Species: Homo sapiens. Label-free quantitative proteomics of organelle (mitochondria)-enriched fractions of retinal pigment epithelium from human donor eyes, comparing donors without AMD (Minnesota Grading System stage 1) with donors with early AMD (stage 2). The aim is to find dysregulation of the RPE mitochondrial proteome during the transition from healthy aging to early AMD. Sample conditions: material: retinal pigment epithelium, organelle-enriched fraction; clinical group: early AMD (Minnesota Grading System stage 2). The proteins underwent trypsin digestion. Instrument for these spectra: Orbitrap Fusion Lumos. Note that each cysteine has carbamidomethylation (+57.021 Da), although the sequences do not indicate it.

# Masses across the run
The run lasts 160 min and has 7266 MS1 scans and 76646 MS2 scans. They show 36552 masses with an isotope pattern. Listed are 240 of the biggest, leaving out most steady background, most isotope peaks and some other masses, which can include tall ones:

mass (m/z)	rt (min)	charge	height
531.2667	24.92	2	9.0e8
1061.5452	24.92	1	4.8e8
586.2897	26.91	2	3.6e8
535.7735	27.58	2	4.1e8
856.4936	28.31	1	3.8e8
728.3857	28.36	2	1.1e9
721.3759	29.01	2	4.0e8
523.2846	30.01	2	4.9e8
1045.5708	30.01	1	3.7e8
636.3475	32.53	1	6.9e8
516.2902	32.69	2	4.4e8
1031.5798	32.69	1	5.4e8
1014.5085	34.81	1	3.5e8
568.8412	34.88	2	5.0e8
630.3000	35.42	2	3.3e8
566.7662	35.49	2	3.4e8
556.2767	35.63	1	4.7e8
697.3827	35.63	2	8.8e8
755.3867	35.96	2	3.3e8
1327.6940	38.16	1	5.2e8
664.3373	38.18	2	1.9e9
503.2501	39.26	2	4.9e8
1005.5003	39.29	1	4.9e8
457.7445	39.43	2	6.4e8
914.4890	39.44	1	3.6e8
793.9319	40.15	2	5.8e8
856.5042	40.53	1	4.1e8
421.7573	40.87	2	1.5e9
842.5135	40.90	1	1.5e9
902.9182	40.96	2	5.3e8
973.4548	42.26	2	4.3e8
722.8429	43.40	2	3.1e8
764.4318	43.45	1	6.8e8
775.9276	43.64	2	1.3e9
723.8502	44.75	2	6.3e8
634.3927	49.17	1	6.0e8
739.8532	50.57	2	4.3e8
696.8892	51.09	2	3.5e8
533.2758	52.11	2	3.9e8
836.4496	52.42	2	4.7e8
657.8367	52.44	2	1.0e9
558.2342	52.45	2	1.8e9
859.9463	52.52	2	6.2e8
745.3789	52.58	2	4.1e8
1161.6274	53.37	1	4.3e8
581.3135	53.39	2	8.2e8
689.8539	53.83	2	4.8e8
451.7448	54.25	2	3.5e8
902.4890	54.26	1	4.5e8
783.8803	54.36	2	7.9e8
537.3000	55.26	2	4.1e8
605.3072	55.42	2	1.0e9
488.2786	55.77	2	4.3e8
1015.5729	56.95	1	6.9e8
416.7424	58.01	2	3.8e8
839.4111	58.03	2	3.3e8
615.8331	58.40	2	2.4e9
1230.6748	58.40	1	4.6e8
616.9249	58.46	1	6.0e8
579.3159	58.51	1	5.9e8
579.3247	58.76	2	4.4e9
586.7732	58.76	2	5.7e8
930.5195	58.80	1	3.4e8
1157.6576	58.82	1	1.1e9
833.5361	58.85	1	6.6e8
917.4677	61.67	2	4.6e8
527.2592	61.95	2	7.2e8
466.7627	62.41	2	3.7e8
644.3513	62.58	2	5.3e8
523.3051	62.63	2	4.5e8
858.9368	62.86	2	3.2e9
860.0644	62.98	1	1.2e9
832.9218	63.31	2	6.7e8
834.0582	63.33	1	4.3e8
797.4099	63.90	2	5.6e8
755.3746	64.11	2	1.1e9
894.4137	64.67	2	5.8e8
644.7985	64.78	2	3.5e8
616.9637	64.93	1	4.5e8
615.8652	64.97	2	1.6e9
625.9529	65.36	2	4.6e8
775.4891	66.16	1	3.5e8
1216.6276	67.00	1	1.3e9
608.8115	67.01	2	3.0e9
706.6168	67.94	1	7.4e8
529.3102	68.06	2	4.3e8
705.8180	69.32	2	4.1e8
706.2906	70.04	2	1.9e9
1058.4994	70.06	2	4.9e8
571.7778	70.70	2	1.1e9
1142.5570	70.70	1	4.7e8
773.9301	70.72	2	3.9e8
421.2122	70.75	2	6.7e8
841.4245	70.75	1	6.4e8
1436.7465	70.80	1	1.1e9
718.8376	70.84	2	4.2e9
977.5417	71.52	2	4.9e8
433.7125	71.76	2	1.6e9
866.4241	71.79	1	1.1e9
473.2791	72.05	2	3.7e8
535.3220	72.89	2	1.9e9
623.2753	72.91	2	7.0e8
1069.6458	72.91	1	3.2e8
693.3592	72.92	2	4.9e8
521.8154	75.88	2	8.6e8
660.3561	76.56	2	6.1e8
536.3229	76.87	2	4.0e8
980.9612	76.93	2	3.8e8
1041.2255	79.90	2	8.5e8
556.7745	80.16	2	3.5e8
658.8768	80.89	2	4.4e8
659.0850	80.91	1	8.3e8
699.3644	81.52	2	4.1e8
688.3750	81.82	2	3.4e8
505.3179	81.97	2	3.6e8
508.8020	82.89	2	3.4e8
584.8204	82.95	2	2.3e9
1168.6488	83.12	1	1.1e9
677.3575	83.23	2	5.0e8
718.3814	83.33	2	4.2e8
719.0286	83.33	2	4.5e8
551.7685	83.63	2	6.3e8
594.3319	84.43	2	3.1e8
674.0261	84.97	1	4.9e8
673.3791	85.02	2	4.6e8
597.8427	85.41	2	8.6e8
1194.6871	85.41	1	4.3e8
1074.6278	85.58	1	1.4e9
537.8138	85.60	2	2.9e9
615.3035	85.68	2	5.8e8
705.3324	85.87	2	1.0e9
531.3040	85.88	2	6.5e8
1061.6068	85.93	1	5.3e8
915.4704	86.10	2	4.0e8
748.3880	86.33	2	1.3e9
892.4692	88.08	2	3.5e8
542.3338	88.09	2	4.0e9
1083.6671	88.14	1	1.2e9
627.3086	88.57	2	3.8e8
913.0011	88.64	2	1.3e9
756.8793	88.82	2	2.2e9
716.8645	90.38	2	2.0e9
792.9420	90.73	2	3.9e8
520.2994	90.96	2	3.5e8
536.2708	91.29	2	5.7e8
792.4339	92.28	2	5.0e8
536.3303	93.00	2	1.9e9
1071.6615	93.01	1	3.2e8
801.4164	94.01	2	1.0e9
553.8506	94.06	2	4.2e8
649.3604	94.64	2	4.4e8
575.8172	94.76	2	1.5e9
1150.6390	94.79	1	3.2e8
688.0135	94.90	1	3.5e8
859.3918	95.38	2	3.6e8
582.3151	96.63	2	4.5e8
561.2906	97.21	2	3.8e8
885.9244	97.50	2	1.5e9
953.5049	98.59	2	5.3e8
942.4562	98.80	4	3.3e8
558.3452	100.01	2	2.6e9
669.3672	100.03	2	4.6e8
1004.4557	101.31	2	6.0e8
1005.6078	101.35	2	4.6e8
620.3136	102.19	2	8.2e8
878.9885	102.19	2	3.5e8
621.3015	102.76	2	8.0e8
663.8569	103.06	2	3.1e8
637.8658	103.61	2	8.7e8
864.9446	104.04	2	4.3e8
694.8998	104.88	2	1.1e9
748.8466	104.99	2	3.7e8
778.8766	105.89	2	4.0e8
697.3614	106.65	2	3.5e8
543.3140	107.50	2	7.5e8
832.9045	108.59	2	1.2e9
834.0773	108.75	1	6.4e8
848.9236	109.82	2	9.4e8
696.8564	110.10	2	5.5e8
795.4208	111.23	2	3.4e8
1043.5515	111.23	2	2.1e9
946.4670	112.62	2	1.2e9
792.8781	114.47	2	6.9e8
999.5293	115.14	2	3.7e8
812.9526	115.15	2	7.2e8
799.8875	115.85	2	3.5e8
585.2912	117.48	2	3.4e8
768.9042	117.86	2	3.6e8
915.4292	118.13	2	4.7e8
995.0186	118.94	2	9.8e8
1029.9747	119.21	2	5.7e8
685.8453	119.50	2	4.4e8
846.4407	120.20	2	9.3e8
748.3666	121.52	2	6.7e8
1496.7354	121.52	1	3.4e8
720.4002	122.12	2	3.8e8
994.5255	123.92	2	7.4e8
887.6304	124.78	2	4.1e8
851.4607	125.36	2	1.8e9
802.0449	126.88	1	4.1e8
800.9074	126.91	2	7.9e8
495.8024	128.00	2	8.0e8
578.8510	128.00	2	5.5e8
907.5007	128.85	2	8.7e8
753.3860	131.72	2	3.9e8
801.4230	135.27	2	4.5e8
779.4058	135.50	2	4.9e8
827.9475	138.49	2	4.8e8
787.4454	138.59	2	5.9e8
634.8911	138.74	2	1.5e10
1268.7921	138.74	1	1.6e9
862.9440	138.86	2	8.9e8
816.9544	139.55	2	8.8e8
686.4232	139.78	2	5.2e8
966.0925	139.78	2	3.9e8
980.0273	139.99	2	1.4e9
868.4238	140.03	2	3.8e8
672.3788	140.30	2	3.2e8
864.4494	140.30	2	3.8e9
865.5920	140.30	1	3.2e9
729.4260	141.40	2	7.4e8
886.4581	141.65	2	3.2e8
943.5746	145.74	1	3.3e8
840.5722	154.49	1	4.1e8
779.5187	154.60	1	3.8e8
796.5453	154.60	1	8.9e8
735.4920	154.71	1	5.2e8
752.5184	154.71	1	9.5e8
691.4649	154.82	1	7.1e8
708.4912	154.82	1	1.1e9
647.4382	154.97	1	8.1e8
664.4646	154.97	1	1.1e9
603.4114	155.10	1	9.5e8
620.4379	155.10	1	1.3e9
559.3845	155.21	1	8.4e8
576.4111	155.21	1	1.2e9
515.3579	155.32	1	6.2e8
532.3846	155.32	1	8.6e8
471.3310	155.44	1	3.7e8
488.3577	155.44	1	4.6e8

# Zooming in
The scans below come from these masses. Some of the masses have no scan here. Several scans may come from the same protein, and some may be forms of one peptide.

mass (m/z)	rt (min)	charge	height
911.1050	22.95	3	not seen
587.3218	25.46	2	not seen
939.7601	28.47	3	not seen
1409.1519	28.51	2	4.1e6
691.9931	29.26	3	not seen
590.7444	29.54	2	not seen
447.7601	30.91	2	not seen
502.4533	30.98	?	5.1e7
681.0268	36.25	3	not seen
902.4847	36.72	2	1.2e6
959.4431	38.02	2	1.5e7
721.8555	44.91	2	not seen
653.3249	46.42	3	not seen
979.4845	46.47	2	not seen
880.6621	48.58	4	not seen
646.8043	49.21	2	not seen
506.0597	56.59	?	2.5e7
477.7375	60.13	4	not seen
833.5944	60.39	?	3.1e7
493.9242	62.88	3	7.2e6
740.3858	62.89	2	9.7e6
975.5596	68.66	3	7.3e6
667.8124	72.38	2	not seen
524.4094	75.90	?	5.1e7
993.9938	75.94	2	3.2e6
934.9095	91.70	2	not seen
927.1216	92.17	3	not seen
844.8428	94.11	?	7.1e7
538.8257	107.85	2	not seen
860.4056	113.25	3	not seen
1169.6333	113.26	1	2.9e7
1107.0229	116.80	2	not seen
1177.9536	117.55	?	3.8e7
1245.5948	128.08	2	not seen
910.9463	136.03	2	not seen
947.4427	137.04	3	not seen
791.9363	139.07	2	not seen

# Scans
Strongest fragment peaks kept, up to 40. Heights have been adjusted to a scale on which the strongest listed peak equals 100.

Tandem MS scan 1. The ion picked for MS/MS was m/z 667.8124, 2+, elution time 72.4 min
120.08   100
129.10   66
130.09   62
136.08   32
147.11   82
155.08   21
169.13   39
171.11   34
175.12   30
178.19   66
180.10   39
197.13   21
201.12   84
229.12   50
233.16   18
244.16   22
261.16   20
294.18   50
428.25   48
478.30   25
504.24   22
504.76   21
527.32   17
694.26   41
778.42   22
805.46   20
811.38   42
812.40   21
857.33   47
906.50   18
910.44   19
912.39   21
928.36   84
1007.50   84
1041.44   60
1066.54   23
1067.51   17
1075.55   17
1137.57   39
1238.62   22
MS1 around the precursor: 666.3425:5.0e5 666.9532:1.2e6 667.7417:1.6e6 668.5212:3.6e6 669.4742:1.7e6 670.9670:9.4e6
Ranking:
1. (pyro)-QAEMNHYALFK [99%]
Protein: Protein Njmu-R1 (C17orf75, Q9HAS0)
Peak assignments:
120.08: imm F
928.36: b8
147.11: y1
129.10: y1-H2O
130.09: y1-NH3
1041.44: b9
294.18: y2
857.33: b7
694.26: b6
136.08: imm Y
478.30: y4
778.42: y6
155.08: a2

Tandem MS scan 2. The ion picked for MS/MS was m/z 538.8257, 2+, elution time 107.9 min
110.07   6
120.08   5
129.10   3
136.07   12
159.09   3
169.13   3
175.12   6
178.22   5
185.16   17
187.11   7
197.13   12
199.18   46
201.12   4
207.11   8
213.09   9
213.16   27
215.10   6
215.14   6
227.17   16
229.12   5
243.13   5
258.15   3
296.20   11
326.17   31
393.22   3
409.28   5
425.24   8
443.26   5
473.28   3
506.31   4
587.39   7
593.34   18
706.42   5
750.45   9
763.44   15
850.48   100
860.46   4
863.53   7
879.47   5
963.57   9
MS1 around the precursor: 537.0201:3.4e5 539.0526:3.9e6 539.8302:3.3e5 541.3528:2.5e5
Ranking:
1. LLSIKEAFR [99%]
Protein: Condensin complex subunit 3 (NCAPG, Q9BPX3)
Peak assignments:
850.48: y7
199.18: a2
227.17: b2
763.44: y6
296.20: b3-H2O
963.57: y8
175.12: y1
409.28: b4-H2O
120.08: imm F
443.26: b8-NH3^2
201.12: internal-LS
258.15: internal-KE
393.22: y3
473.28: y8-H2O^2

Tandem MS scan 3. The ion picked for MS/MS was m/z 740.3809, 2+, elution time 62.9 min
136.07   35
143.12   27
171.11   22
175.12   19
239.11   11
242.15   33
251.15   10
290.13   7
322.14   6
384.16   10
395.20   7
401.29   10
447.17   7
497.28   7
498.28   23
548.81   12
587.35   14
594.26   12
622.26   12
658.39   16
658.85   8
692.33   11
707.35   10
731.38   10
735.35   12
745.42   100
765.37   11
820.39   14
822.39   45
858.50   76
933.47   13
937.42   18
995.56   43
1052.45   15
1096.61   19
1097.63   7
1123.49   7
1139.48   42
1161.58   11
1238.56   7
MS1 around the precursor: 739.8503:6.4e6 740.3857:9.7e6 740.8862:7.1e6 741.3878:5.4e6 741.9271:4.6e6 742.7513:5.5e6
Ranking:
1. YGYTHLSAGELLR [99%]
Protein: UMP-CMP kinase (CMPK1, P30085)
Peak assignments:
745.42: y7
858.50: y8
995.56: y9
136.07: imm Y
498.28: y9^2
1096.61: y10
175.12: y1
658.39: y6
587.35: y5
548.81: y10^2
622.26: b5
735.35: b6
594.26: a5
239.11: internal-TH
251.15: internal-HL
401.29: y3
707.35: a6
384.16: b3
731.38: p-H2O^2
658.85: y12^2
322.14: internal-GYT
Likely interfering peptide: WMEVIQGASSSAGR [z=2] - b3 447.17, y8 692.33, y9 820.39, y10 933.47, y12 1161.58

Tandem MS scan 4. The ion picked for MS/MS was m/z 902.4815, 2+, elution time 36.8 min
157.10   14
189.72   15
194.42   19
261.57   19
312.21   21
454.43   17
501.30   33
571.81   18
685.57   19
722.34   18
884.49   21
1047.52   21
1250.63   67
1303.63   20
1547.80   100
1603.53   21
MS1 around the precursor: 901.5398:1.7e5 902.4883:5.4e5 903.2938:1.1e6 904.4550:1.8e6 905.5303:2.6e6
Ranking:
1. KQPSLPLSEDAHPSVAK [60%]
Protein: BAG family molecular chaperone regulator 5 (BAG5, Q9UL15), if the peptide is right
Peak assignments:
1547.80: y15
1250.63: y12
501.30: y5

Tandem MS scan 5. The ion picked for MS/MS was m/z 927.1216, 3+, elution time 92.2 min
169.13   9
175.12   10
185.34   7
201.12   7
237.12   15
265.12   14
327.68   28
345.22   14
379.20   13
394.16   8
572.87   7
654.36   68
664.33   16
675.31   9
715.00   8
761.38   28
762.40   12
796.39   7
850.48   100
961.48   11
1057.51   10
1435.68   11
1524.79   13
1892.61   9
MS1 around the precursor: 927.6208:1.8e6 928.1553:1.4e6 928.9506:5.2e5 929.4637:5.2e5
Ranking:
1. TYETPPPSPGLDPTFSNQPVPPDAVR [90%]
Protein: MAGUK p55 subfamily member 2 (MPP2, Q14168)
Peak assignments:
850.48: y8
654.36: y6
327.68: y6^2
237.12: a2
345.22: y3
265.12: b2
379.20: internal-PPPS
175.12: y1
675.31: internal-PTFSNQ
394.16: b3

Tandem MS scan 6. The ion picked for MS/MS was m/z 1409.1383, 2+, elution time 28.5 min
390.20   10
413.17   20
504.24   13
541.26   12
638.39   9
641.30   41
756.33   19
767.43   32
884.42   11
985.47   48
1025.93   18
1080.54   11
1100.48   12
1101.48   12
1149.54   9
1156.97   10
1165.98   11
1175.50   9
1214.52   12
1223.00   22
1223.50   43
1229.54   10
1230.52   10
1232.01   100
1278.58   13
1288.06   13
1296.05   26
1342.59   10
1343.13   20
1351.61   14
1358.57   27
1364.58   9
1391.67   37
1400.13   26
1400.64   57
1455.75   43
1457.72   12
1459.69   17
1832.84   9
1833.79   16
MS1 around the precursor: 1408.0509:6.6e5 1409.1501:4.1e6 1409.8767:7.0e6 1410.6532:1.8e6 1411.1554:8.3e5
Ranking:
1. LLKPGEEPSEYTDEEDTKDHNKQD [99%]
Protein: Membrane-associated progesterone receptor component 2 (PGRMC2, O15173)
Peak assignments:
1232.01: y21^2
1400.64: p-NH3^2
985.47: y8
1223.50: y21-NH3^2
641.30: y5
767.43: b7
1358.57: y11
1296.05: y22^2
1400.13: p-H2O^2
1223.00: y21-H2O^2
413.17: internal-PGEE
756.33: y6
1025.93: y17^2
1459.69: b13
1278.58: b22^2
504.24: y4
1214.52: b21^2
1101.48: y9 13C
1100.48: y9
1080.54: b10
884.42: y7
1229.54: y10
1342.59: b23^2
390.20: y3
1832.84: b16
638.39: b6

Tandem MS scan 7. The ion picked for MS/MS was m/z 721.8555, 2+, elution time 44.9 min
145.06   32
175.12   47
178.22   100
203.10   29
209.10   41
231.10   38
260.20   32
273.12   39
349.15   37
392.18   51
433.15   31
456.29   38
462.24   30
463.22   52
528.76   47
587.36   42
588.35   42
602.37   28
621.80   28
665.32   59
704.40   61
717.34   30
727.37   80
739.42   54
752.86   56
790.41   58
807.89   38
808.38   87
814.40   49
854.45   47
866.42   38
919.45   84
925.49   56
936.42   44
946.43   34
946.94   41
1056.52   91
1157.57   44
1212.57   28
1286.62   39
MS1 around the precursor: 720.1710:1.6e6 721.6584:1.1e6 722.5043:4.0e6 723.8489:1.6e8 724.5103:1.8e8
Ranking:
1. LSADMADHSNLIR [99%]
Protein: BBSome complex member BBS2 (BBS2, Q9BXC9)
Peak assignments:
1056.52: y9
665.32: y12^2
925.49: y8
739.42: y6
854.45: y7
175.12: y1
528.76: y9^2
621.80: y11^2
602.37: y5

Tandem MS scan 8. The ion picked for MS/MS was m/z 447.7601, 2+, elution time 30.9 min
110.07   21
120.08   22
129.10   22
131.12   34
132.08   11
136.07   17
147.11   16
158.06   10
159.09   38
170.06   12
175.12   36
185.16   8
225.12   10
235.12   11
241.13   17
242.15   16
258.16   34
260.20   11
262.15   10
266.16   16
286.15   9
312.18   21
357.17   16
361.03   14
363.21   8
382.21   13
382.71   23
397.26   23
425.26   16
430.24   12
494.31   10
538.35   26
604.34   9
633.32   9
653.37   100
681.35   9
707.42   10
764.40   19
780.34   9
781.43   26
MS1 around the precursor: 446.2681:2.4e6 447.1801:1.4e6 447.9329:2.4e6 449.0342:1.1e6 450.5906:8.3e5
Ranking:
1. LQDLIHR [95%]
Protein: Phosphatidylinositol-3,5-bisphosphate 3-phosphatase MTMR14 (MTMR14, Q8NCE2) (or a close relative)
Peak assignments:
653.37: y5
175.12: y1
538.35: y4
781.43: y6
382.71: y6-NH3^2
312.18: y2
110.07: imm H
764.40: y6-NH3
357.17: b3
242.15: b2
425.26: y3
382.21: y6-H2O^2
225.12: b2-NH3

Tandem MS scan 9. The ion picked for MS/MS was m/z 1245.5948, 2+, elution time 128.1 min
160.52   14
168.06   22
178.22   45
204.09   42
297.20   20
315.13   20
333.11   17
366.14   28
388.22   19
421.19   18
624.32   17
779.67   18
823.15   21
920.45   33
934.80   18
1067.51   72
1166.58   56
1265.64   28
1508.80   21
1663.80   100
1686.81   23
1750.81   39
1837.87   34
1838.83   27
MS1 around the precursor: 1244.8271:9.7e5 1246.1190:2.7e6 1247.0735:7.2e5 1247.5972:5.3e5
Ranking:
1. GEQQPISSPWDVVFGTSGSEVQR [90%]
Protein: NHL repeat-containing protein 2 (NHLRC2, Q8NBF2)
Peak assignments:
1663.80: y15
1067.51: y10
1166.58: y11
1750.81: y16
1837.87: y17
920.45: y9
1265.64: y12
315.13: b3
624.32: y12-H2O^2

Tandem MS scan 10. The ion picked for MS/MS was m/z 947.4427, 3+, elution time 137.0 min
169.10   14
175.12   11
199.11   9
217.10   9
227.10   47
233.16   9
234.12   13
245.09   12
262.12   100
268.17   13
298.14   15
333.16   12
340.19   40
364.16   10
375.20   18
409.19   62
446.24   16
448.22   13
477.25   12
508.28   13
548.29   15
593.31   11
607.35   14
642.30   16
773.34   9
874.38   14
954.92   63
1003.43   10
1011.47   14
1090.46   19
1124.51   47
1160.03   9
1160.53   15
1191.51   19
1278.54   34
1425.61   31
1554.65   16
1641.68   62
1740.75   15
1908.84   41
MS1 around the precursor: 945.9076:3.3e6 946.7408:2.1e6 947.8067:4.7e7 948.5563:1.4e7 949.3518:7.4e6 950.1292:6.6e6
Ranking:
1. FNFLAPELPAVSEFSTSETMGHSADR [99%]
Protein: Trifunctional enzyme subunit beta, mitochondrial (HADHB, P55084)
Peak assignments:
262.12: b2
954.92: y18^2
409.19: b3
1641.68: y15
227.10: internal-PE
1124.51: y21^2
1908.84: y18
340.19: internal-PEL
1278.54: y12
1425.61: y13
1090.46: y10
1191.51: y11
375.20: internal-NFL
1554.65: y14
642.30: y6
446.24: internal-NFLA
1740.75: y16
1160.53: y22^2 13C
298.14: internal-APE
1011.47: y19^2
874.38: y8
169.10: internal-AP
607.35: internal-PELPAV
448.22: y4
268.17: internal-PAV
234.12: a2
508.28: internal-PELPA
245.09: b2-NH3
175.12: y1
593.31: b5
1003.43: y9
1160.03: y22^2
199.11: internal-PE-CO
773.34: y7

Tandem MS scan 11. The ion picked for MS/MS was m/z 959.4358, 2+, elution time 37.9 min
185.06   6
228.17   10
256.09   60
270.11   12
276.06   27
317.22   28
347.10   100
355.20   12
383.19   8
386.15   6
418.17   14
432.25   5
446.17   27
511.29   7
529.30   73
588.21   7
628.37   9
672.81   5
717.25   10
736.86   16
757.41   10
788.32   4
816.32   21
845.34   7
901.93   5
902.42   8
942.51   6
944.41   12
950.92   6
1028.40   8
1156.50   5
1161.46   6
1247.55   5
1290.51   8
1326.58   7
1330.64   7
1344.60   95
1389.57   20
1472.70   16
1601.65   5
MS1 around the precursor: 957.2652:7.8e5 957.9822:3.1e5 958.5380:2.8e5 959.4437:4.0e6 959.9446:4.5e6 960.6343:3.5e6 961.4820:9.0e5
Ranking:
1. DCAVKPCQSDEVPDGIK [99%]
Protein: ERO1-like protein alpha (ERO1A, Q96HE7)
Peak assignments:
347.10: b3
1344.60: y12
529.30: y5
317.22: y3
276.06: b2
446.17: b4
1389.57: b12
736.86: y13^2
1472.70: y13
418.17: a4
270.11: internal-PDG
228.17: internal-VK
757.41: y7
717.25: internal-PCQSDE
628.37: y6
902.42: y16^2 13C
383.19: internal-PDGI
1290.51: b11
588.21: internal-PCQSD
511.29: y5-H2O
386.15: internal-PCQ
950.92: p-NH3^2
1161.46: b10
901.93: y16^2
1247.55: y11
672.81: y12^2
432.25: y4
1601.65: b14

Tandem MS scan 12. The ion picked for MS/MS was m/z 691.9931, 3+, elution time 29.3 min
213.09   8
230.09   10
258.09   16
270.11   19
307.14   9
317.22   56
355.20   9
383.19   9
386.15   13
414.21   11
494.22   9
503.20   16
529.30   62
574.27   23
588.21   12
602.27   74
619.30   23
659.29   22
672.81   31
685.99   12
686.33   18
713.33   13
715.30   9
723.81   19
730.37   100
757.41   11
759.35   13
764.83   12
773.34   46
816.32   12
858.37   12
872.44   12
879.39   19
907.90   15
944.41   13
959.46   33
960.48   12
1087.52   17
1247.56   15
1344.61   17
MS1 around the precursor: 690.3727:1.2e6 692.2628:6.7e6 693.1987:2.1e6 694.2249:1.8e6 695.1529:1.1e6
Compared with scan 11, this peptide measures about 156.10 Da heavier. Shared peaks include scan 11's y3, y5, y7, y11, y12 and y12^2. Shifted by that mass: scan 11's b3 to 503.20 (b4 here), b4 to 602.27 (b5 here).
Ranking:
1. RDCAVKPCQSDEVPDGIK [99%]
Protein: ERO1-like protein alpha (ERO1A, Q96HE7)
Peak assignments:
730.37: b6
602.27: b5
529.30: y5
317.22: y3
773.34: b13^2
959.46: y9
672.81: y12^2
574.27: a5
659.29: b11^2
270.11: internal-PDG
723.81: b12^2
879.39: b15^2
686.33: p-NH3^3
1344.61: y12
1087.52: y10
258.09: internal-PC
503.20: b4
907.90: b16^2
1247.56: y11
386.15: internal-PCQ
713.33: b6-NH3
872.44: y8
764.83: b13-NH3^2
685.99: p-H2O^3
588.21: internal-PCQSD
757.41: y7
414.21: b7^2
230.09: internal-PC-CO
383.19: internal-PDGI
715.30: b12-NH3^2
213.09: internal-PD

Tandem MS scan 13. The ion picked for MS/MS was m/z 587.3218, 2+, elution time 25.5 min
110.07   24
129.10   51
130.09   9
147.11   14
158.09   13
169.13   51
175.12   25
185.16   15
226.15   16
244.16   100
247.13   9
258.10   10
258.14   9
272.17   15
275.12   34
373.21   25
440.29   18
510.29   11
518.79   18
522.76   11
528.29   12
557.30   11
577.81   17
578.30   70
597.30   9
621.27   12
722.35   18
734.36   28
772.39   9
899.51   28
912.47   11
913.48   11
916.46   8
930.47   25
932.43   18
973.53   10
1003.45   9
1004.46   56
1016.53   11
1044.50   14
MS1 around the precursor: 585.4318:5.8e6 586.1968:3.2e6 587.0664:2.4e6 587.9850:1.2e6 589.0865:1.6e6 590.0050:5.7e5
Ranking:
1. HHTSSAIPVPK [99%]
Protein: UV radiation resistance-associated gene protein (UVRAG, Q9P2Y5)
Peak assignments:
244.16: y2
129.10: y1-H2O
275.12: b2
734.36: b7
899.51: y9
930.47: b9
110.07: imm H
440.29: y4
518.79: y10^2
226.15: y2-H2O
147.11: y1
621.27: b6
913.48: b9-H2O 13C
912.47: b9-H2O
130.09: y1-NH3
247.13: a2

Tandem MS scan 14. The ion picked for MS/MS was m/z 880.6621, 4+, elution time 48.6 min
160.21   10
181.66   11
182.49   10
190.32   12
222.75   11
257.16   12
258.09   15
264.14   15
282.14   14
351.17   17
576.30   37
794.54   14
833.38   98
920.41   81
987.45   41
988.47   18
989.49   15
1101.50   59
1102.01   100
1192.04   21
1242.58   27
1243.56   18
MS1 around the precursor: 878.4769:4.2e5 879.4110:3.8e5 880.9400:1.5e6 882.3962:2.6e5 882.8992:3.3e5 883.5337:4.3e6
Ranking:
1. YRPENTPEPVSTSVSHYGAEPTTVSPCPSSSAK [60%]
Protein: Tyrosine-protein kinase Yes (YES1, P07947), if the peptide is right
Peak assignments:
1102.01: b20^2 13C
833.38: y8
920.41: y9
1101.50: b20^2
987.45: b8
576.30: y6
1242.58: b23-NH3^2
1192.04: b22-NH3^2
258.09: internal-PC

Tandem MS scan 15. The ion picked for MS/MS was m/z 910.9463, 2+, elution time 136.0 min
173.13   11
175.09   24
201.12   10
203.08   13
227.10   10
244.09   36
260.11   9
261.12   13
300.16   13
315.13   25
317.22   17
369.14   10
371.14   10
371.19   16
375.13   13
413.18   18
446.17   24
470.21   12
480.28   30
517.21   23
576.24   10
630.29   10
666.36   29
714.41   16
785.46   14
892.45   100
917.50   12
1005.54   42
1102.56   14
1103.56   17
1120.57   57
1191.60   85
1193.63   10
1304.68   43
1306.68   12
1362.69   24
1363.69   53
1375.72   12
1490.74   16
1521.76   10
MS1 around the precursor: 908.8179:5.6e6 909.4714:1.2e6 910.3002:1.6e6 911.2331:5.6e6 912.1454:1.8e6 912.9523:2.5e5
Ranking:
1. AMQDALADLPEWYGIK [99%]
Protein: Leucine--tRNA ligase, mitochondrial (LARS2, Q15031)
Peak assignments:
892.45: y7
1191.60: y10
1120.57: y9
1304.68: y11
1005.54: y8
244.09: internal-QD
480.28: y4
666.36: y5
315.13: internal-QDA
446.17: b4
175.09: a2
517.21: b5
413.18: internal-PEW
1103.56: y9-H2O 13C
317.22: y3
1490.74: y13
371.19: internal-DALA
1102.56: y9-H2O
375.13: internal-MQD
300.16: internal-DAL
203.08: b2
1375.72: y12
576.24: internal-PEWY
227.10: internal-PE
630.29: b6
260.11: internal-MQ

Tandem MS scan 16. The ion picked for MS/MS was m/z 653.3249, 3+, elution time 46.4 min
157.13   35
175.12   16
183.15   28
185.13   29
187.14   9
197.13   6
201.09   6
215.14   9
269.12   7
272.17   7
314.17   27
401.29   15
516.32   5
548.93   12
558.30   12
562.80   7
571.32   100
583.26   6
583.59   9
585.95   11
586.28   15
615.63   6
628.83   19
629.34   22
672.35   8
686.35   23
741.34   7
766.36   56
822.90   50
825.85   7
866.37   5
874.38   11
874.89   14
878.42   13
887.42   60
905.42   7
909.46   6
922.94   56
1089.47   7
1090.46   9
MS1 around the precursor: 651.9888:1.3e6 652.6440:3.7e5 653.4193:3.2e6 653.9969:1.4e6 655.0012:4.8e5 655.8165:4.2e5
Ranking:
1. IAELCDDPKERDDILR [99%]
Protein: Vinculin (VCL, P18206)
Peak assignments:
571.32: y9^2
887.42: y14^2
766.36: y12^2
922.94: y15^2
822.90: y13^2
157.13: a2
185.13: b2
314.17: b3
686.35: y11^2
629.34: y10^2 13C
628.83: y10^2
175.12: y1
401.29: y3
878.42: y14-H2O^2
562.80: y9-NH3^2
201.09: internal-AE
615.63: y15^3
516.32: y4

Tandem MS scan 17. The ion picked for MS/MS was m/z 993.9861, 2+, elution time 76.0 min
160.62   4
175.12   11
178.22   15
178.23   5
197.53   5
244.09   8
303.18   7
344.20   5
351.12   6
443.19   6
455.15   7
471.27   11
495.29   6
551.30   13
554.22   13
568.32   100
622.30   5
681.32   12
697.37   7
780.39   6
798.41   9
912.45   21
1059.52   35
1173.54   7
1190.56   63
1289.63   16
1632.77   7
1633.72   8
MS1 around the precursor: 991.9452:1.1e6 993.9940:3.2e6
Ranking:
1. LLQDNNVMFNTEPPAGAR [99%]
Protein: E3 ubiquitin-protein ligase RNF31 (RNF31, Q96EP0)
Peak assignments:
568.32: y6
1190.56: y11
1059.52: y10
912.45: y9
1289.63: y12
551.30: y6-NH3
681.32: b6-NH3
175.12: y1
471.27: y5
798.41: y8
244.09: internal-QD
1173.54: y11-NH3
303.18: y3
697.37: y7
1632.77: y15
780.39: b7-NH3
443.19: internal-DNNV

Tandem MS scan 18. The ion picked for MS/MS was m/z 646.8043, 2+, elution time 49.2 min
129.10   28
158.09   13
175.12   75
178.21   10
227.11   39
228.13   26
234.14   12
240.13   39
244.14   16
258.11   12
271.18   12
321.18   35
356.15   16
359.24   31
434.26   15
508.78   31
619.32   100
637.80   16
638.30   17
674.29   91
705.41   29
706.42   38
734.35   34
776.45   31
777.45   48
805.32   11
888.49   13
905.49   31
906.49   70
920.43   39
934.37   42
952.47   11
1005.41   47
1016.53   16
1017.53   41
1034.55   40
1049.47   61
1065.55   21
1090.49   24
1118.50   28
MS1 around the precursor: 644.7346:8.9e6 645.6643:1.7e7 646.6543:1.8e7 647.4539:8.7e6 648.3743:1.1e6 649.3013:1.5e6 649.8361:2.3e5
Ranking:
1. SREWDMEALR [99%]
Protein: Cytoskeleton-associated protein 4 (CKAP4, Q07065)
Peak assignments:
619.32: y5
674.29: b5
175.12: y1
1049.47: y8
1005.41: b8
934.37: b7
920.43: y7
227.11: b2-NH3
734.35: y6
359.24: y3
1118.50: b9
1090.49: a9
638.30: p-H2O^2 13C
356.15: b3-NH3
637.80: p-H2O^2
244.14: b2
158.09: y1-NH3
271.18: y2-NH3
805.32: b6
Likely interfering peptide: GTVQEAGTLLSSK [z=2] - y2 234.14, y3 321.18, y4 434.26, y7 705.41, y8 776.45, y9 905.49

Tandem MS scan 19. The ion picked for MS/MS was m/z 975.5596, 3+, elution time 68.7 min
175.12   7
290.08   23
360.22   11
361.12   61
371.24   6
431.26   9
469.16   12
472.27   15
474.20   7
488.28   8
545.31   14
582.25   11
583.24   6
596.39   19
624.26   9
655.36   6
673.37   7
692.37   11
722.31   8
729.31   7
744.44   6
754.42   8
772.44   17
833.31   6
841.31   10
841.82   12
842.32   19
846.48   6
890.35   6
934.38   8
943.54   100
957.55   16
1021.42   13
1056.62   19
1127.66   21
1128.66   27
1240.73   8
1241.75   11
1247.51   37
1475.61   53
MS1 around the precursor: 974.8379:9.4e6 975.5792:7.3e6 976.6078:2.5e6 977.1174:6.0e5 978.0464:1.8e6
Ranking:
1. RLLAVYALPSWGRAELALSLLQETPR with an M+1 precursor [60%]
Protein: E3 ubiquitin-protein ligase RNF31 (RNF31, Q96EP0), if the peptide is right
Peak assignments:
943.54: y8
1128.66: y10 13C
1127.66: y10
1056.62: y9
472.27: y8^2
1240.73: y11
175.12: y1

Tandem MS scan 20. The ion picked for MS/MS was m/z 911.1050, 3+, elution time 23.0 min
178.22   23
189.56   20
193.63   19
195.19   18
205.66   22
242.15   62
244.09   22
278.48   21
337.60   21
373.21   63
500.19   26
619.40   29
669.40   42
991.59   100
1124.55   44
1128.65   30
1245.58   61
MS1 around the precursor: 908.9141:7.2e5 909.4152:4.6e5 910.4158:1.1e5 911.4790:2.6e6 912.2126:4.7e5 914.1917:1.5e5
Ranking:
1. IQDQSEEEEEEEKHPPKPAKPEK [60%]
Protein: ATP-binding cassette sub-family F member 1 (ABCF1, Q8NE71), if the peptide is right
Peak assignments:
991.59: y9
373.21: y3
242.15: b2
1245.58: y21^2
669.40: y6
1128.65: y10
244.09: internal-QD

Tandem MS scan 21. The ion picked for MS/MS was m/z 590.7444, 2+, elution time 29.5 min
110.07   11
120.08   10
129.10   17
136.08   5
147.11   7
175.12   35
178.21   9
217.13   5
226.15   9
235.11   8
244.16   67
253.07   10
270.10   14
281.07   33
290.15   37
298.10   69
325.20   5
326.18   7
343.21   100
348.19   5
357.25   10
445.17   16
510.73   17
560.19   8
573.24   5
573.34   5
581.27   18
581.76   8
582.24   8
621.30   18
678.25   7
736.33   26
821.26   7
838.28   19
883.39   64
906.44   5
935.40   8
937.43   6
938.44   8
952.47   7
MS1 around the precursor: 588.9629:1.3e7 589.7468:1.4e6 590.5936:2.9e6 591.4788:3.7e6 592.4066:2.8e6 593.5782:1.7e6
Ranking:
1. CHFDYDPAR [99%]
Protein: MAGUK p55 subfamily member 2 (MPP2, Q14168)
Peak assignments:
343.21: y3
298.10: b2
883.39: y7
175.12: y1
736.33: y6
838.28: b6
621.30: y5
510.73: y8^2
445.17: b3
270.10: a2
110.07: imm H
120.08: imm F
560.19: b4
326.18: y3-NH3
325.20: y3-H2O
136.08: imm Y

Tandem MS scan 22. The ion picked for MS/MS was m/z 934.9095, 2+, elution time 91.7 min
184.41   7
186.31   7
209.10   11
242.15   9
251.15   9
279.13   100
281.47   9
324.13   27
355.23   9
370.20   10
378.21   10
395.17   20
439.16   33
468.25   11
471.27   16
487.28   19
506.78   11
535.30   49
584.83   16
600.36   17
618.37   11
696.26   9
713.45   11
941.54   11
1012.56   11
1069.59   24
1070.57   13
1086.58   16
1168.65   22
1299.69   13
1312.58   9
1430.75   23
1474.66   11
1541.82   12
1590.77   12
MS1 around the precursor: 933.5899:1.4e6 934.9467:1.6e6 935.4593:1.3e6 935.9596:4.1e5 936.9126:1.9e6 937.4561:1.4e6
Ranking:
1. ADHAYCCIEMGLGMIK [60%]
Protein: Adenylate cyclase type 9 (ADCY9, O60503), if the peptide is right
Peak assignments:
324.13: b3
395.17: b4
1474.66: y12
618.37: y6

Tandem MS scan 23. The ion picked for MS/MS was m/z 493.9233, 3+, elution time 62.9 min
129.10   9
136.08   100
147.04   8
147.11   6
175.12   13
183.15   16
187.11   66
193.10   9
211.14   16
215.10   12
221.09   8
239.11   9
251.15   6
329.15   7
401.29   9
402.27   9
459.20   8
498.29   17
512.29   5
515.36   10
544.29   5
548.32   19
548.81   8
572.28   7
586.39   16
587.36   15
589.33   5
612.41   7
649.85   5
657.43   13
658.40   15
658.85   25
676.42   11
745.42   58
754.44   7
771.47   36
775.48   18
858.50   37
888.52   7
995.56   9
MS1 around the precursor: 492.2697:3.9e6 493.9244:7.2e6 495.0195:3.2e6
The same neutral mass as scan 3, in a different charge state and at about the same time. Shared peaks include that scan's y3, y5, y7, y8, y9, y9^2, y10^2 and y12^2.
Ranking:
1. YGYTHLSAGELLR [99%]
Protein: UMP-CMP kinase (CMPK1, P30085)
Peak assignments:
136.08: imm Y
745.42: y7
858.50: y8
658.85: y12^2
498.29: y9^2
587.36: y5
175.12: y1
239.11: internal-TH
401.29: y3
193.10: a2
995.56: y9
459.20: internal-GYTH
221.09: b2
548.81: y10^2
251.15: internal-HL
649.85: y12-H2O^2
Likely interfering peptide: DVNAAIAAIK [z=2] - y1 147.11, b2 215.10, b3 329.15, y4 402.27, y5 515.36, y6 586.39, y7 657.43, y8 771.47

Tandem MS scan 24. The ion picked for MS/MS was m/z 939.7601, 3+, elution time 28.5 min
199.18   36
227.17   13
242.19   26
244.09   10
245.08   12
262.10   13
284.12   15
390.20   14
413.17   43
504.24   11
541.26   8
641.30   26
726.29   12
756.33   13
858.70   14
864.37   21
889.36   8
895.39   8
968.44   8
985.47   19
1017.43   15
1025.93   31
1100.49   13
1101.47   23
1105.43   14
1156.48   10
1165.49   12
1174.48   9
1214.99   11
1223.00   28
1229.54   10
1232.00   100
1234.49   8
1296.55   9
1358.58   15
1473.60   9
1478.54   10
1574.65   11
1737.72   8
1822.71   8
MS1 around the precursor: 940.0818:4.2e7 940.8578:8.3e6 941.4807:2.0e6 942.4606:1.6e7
The same neutral mass as scan 6, in a different charge state and at about the same time. The peaks in common include scan 6's y5, y6, y8, y9, y10, y11, y17^2 and y21^2.
Ranking:
1. LLKPGEEPSEYTDEEDTKDHNKQD [99%]
Protein: Membrane-associated progesterone receptor component 2 (PGRMC2, O15173)
Peak assignments:
1232.00: y21^2
413.17: internal-PGEE
199.18: a2
1025.93: y17^2
1223.00: y21-H2O^2
242.19: internal-LK
641.30: y5
864.37: y22^3
985.47: y8
284.12: internal-PGE
1358.58: y11
390.20: y3
1100.49: y9
756.33: y6
227.17: b2
262.10: y2
245.08: y2-NH3
1574.65: y13
504.24: y4
244.09: y2-H2O
1229.54: y10
1174.48: y20-H2O^2
1473.60: y12
1737.72: y14
968.44: y8-NH3

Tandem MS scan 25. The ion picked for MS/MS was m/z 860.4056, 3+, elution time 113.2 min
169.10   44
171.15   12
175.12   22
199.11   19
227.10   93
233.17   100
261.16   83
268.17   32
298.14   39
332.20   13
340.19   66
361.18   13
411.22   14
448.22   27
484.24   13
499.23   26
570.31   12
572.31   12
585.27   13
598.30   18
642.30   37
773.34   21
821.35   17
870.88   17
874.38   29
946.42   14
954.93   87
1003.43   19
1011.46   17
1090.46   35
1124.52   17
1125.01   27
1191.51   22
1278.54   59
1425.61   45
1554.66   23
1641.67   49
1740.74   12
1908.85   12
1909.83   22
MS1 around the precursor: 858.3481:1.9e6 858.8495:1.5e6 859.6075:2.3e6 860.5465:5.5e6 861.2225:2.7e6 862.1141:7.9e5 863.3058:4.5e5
Compared with scan 10, the neutral mass is about 261.11 Da lighter. Recurring here: scan 10's y13, y14, y15, y16, y18, y18^2, y19^2 and y21^2. Moved by the same mass: scan 10's b5 to 332.20 (b3 here).
Ranking:
1. FLAPELPAVSEFSTSETMGHSADR [99%]
Protein: Trifunctional enzyme subunit beta, mitochondrial (HADHB, P55084)
Peak assignments:
233.17: a2
227.10: internal-PE
954.93: y18^2
261.16: b2
340.19: internal-PEL
1278.54: y12
1641.67: y15
1425.61: y13
169.10: internal-AP
298.14: internal-APE
642.30: y6
1090.46: y10
268.17: internal-PAV
874.38: y8
448.22: y4
1125.01: y21^2 13C
1554.66: y14
1191.51: y11
175.12: y1
773.34: y7
199.11: internal-PE-CO
1003.43: y9
821.35: y15^2
870.88: y16^2
1124.52: y21^2
1011.46: y19^2
946.42: y18-NH3^2
411.22: internal-LAPE
332.20: b3
484.24: internal-PAVSE
585.27: y5
361.18: y3
1740.74: y16
1908.85: y18

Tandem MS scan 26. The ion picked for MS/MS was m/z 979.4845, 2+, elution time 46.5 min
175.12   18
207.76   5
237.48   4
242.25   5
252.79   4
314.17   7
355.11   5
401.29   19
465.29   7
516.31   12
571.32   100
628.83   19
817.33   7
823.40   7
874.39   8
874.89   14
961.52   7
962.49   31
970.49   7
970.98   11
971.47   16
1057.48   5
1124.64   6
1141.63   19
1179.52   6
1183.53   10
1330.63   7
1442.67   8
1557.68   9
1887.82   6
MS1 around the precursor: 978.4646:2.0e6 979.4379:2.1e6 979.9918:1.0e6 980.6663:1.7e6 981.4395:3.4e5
The same neutral mass as scan 16, in a different charge state and at about the same time. The peaks in common include that scan's b3, y1, y3, y4, y9^2 and y10^2.
Ranking:
1. IAELCDDPKERDDILR [90%]
Protein: Vinculin (VCL, P18206)
Peak assignments:
571.32: y9^2
401.29: y3
628.83: y10^2
1141.63: y9
175.12: y1
971.47: p-NH3^2 13C
516.31: y4
970.98: p-NH3^2
1557.68: b13
1442.67: b12
817.33: b7
970.49: p-H2O^2
314.17: b3

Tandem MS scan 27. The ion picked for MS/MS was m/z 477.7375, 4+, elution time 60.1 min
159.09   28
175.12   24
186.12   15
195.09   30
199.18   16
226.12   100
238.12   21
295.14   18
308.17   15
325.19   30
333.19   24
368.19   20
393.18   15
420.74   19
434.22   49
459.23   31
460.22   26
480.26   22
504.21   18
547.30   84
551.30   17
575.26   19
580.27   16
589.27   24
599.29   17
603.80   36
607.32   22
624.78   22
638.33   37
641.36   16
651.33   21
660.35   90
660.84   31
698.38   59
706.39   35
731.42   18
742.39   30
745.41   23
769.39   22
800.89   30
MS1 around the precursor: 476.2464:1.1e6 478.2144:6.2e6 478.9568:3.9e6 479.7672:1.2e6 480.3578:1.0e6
Ranking:
1. IGHFEFHGDHALLCVR [90%]
Protein: Integral membrane protein GPR180 (GPR180, Q86V85)
Peak assignments:
547.30: y4
434.22: y3
800.89: y13^2
175.12: y1
589.27: b10^2
624.78: b11^2
731.42: y6
393.18: b10^3
308.17: b3

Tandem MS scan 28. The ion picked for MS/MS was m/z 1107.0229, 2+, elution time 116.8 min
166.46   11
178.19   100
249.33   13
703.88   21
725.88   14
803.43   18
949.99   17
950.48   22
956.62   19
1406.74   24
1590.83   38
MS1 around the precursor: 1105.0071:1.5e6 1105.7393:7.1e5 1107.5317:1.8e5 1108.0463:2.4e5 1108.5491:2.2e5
Ranking:
1. DEACFPSPGAGALHWELLSR [60%]
Protein: Adenylate cyclase type 9 (ADCY9, O60503), if the peptide is right
Peak assignments:
1590.83: y15
1406.74: y13
703.88: y13^2
803.43: y6

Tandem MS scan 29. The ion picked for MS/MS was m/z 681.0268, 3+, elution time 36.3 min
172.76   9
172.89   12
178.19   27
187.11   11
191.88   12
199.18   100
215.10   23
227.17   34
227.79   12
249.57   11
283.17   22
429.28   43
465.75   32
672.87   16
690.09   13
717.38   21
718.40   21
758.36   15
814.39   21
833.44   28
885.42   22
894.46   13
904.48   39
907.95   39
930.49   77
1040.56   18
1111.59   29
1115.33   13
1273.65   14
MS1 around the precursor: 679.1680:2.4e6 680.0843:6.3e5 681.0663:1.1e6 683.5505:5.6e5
Ranking:
1. LIAYGHLTGNAPDSTTPGKK [90%]
Protein: Brefeldin A-inhibited guanine nucleotide-exchange protein 1 (ARFGEF1, Q9Y6D6)
Peak assignments:
199.18: a2
930.49: y9
429.28: y4
907.95: y18^2
227.17: b2
465.75: y9^2
1111.59: b11
833.44: y8
718.40: y7
1040.56: b10
1273.65: y13

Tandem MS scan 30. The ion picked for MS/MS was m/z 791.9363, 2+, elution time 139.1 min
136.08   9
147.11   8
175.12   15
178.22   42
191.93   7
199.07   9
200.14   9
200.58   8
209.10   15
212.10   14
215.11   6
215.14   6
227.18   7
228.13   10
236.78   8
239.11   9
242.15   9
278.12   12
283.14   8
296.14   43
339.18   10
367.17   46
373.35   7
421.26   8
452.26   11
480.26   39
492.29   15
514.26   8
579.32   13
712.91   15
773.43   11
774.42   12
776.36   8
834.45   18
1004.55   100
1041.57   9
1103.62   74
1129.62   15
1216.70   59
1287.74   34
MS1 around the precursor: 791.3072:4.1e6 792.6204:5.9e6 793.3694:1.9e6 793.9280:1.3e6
Ranking:
1. SAHALVGLLNDLFGR [99%]
Protein: Adenylate cyclase type 9 (ADCY9, O60503)
Peak assignments:
1004.55: y9
1103.62: y10
1216.70: y11
367.17: b4
296.14: b3
480.26: b5
1287.74: y12
834.45: y7
712.91: y13^2
209.10: internal-AH
175.12: y1
492.29: y4
579.32: b6
278.12: b3-H2O
452.26: a5
339.18: a4
228.13: internal-LN
200.14: internal-LN-CO
421.26: internal-HALV
227.18: internal-LL
215.11: y2-NH3

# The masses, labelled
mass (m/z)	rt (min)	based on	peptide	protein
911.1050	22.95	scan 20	IQDQSEEEEEEEKHPPKPAKPEK (uncertain)	ABCF1, if the peptide is right
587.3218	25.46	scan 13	HHTSSAIPVPK	UVRAG
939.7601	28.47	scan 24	LLKPGEEPSEYTDEEDTKDHNKQD	PGRMC2
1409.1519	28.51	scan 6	LLKPGEEPSEYTDEEDTKDHNKQD	PGRMC2
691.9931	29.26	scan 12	RDCAVKPCQSDEVPDGIK	ERO1A
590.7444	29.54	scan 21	CHFDYDPAR	MPP2
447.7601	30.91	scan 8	LQDLIHR	MTMR14 (or a close relative)
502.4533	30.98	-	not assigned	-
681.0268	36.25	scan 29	LIAYGHLTGNAPDSTTPGKK	ARFGEF1
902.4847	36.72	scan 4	KQPSLPLSEDAHPSVAK (uncertain)	BAG5, if the peptide is right
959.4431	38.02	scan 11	DCAVKPCQSDEVPDGIK	ERO1A
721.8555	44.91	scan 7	LSADMADHSNLIR	BBS2
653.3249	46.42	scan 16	IAELCDDPKERDDILR	VCL
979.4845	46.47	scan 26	IAELCDDPKERDDILR	VCL
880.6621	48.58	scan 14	YRPENTPEPVSTSVSHYGAEPTTVSPCPSSSAK (uncertain)	YES1, if the peptide is right
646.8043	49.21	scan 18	SREWDMEALR	CKAP4
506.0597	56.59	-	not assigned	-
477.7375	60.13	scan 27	IGHFEFHGDHALLCVR	GPR180
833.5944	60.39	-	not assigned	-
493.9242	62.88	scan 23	YGYTHLSAGELLR	CMPK1
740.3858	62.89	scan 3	YGYTHLSAGELLR	CMPK1
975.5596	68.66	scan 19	RLLAVYALPSWGRAELALSLLQETPR with an M+1 precursor (uncertain)	RNF31, if the peptide is right
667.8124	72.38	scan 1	(pyro)-QAEMNHYALFK	C17orf75
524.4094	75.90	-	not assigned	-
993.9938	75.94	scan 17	LLQDNNVMFNTEPPAGAR	RNF31
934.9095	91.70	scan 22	ADHAYCCIEMGLGMIK (uncertain)	ADCY9, if the peptide is right
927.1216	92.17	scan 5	TYETPPPSPGLDPTFSNQPVPPDAVR	MPP2
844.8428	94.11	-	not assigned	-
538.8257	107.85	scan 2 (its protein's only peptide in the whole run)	LLSIKEAFR	NCAPG (rests on one peptide)
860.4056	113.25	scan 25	FLAPELPAVSEFSTSETMGHSADR	HADHB
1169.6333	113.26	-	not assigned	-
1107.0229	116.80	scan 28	DEACFPSPGAGALHWELLSR (uncertain)	ADCY9, if the peptide is right
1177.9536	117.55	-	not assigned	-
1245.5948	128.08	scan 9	GEQQPISSPWDVVFGTSGSEVQR	NHLRC2
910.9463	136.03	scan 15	AMQDALADLPEWYGIK	LARS2
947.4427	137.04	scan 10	FNFLAPELPAVSEFSTSETMGHSADR	HADHB
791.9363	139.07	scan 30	SAHALVGLLNDLFGR	ADCY9

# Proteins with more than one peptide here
- Scans 5 and 21: 2 peptides of MAGUK p55 subfamily member 2 (MPP2, Q14168). These scans cover residues 138-163 and 256-264 of its 576 residues.
- Scans 10 and 25: 2 peptides of Trifunctional enzyme subunit beta, mitochondrial (HADHB, P55084). These scans cover residues 204-229 of its 474 residues.
- Scans 11 and 12: 2 peptides of ERO1-like protein alpha (ERO1A, Q96HE7). These scans cover residues 97-114 of its 468 residues.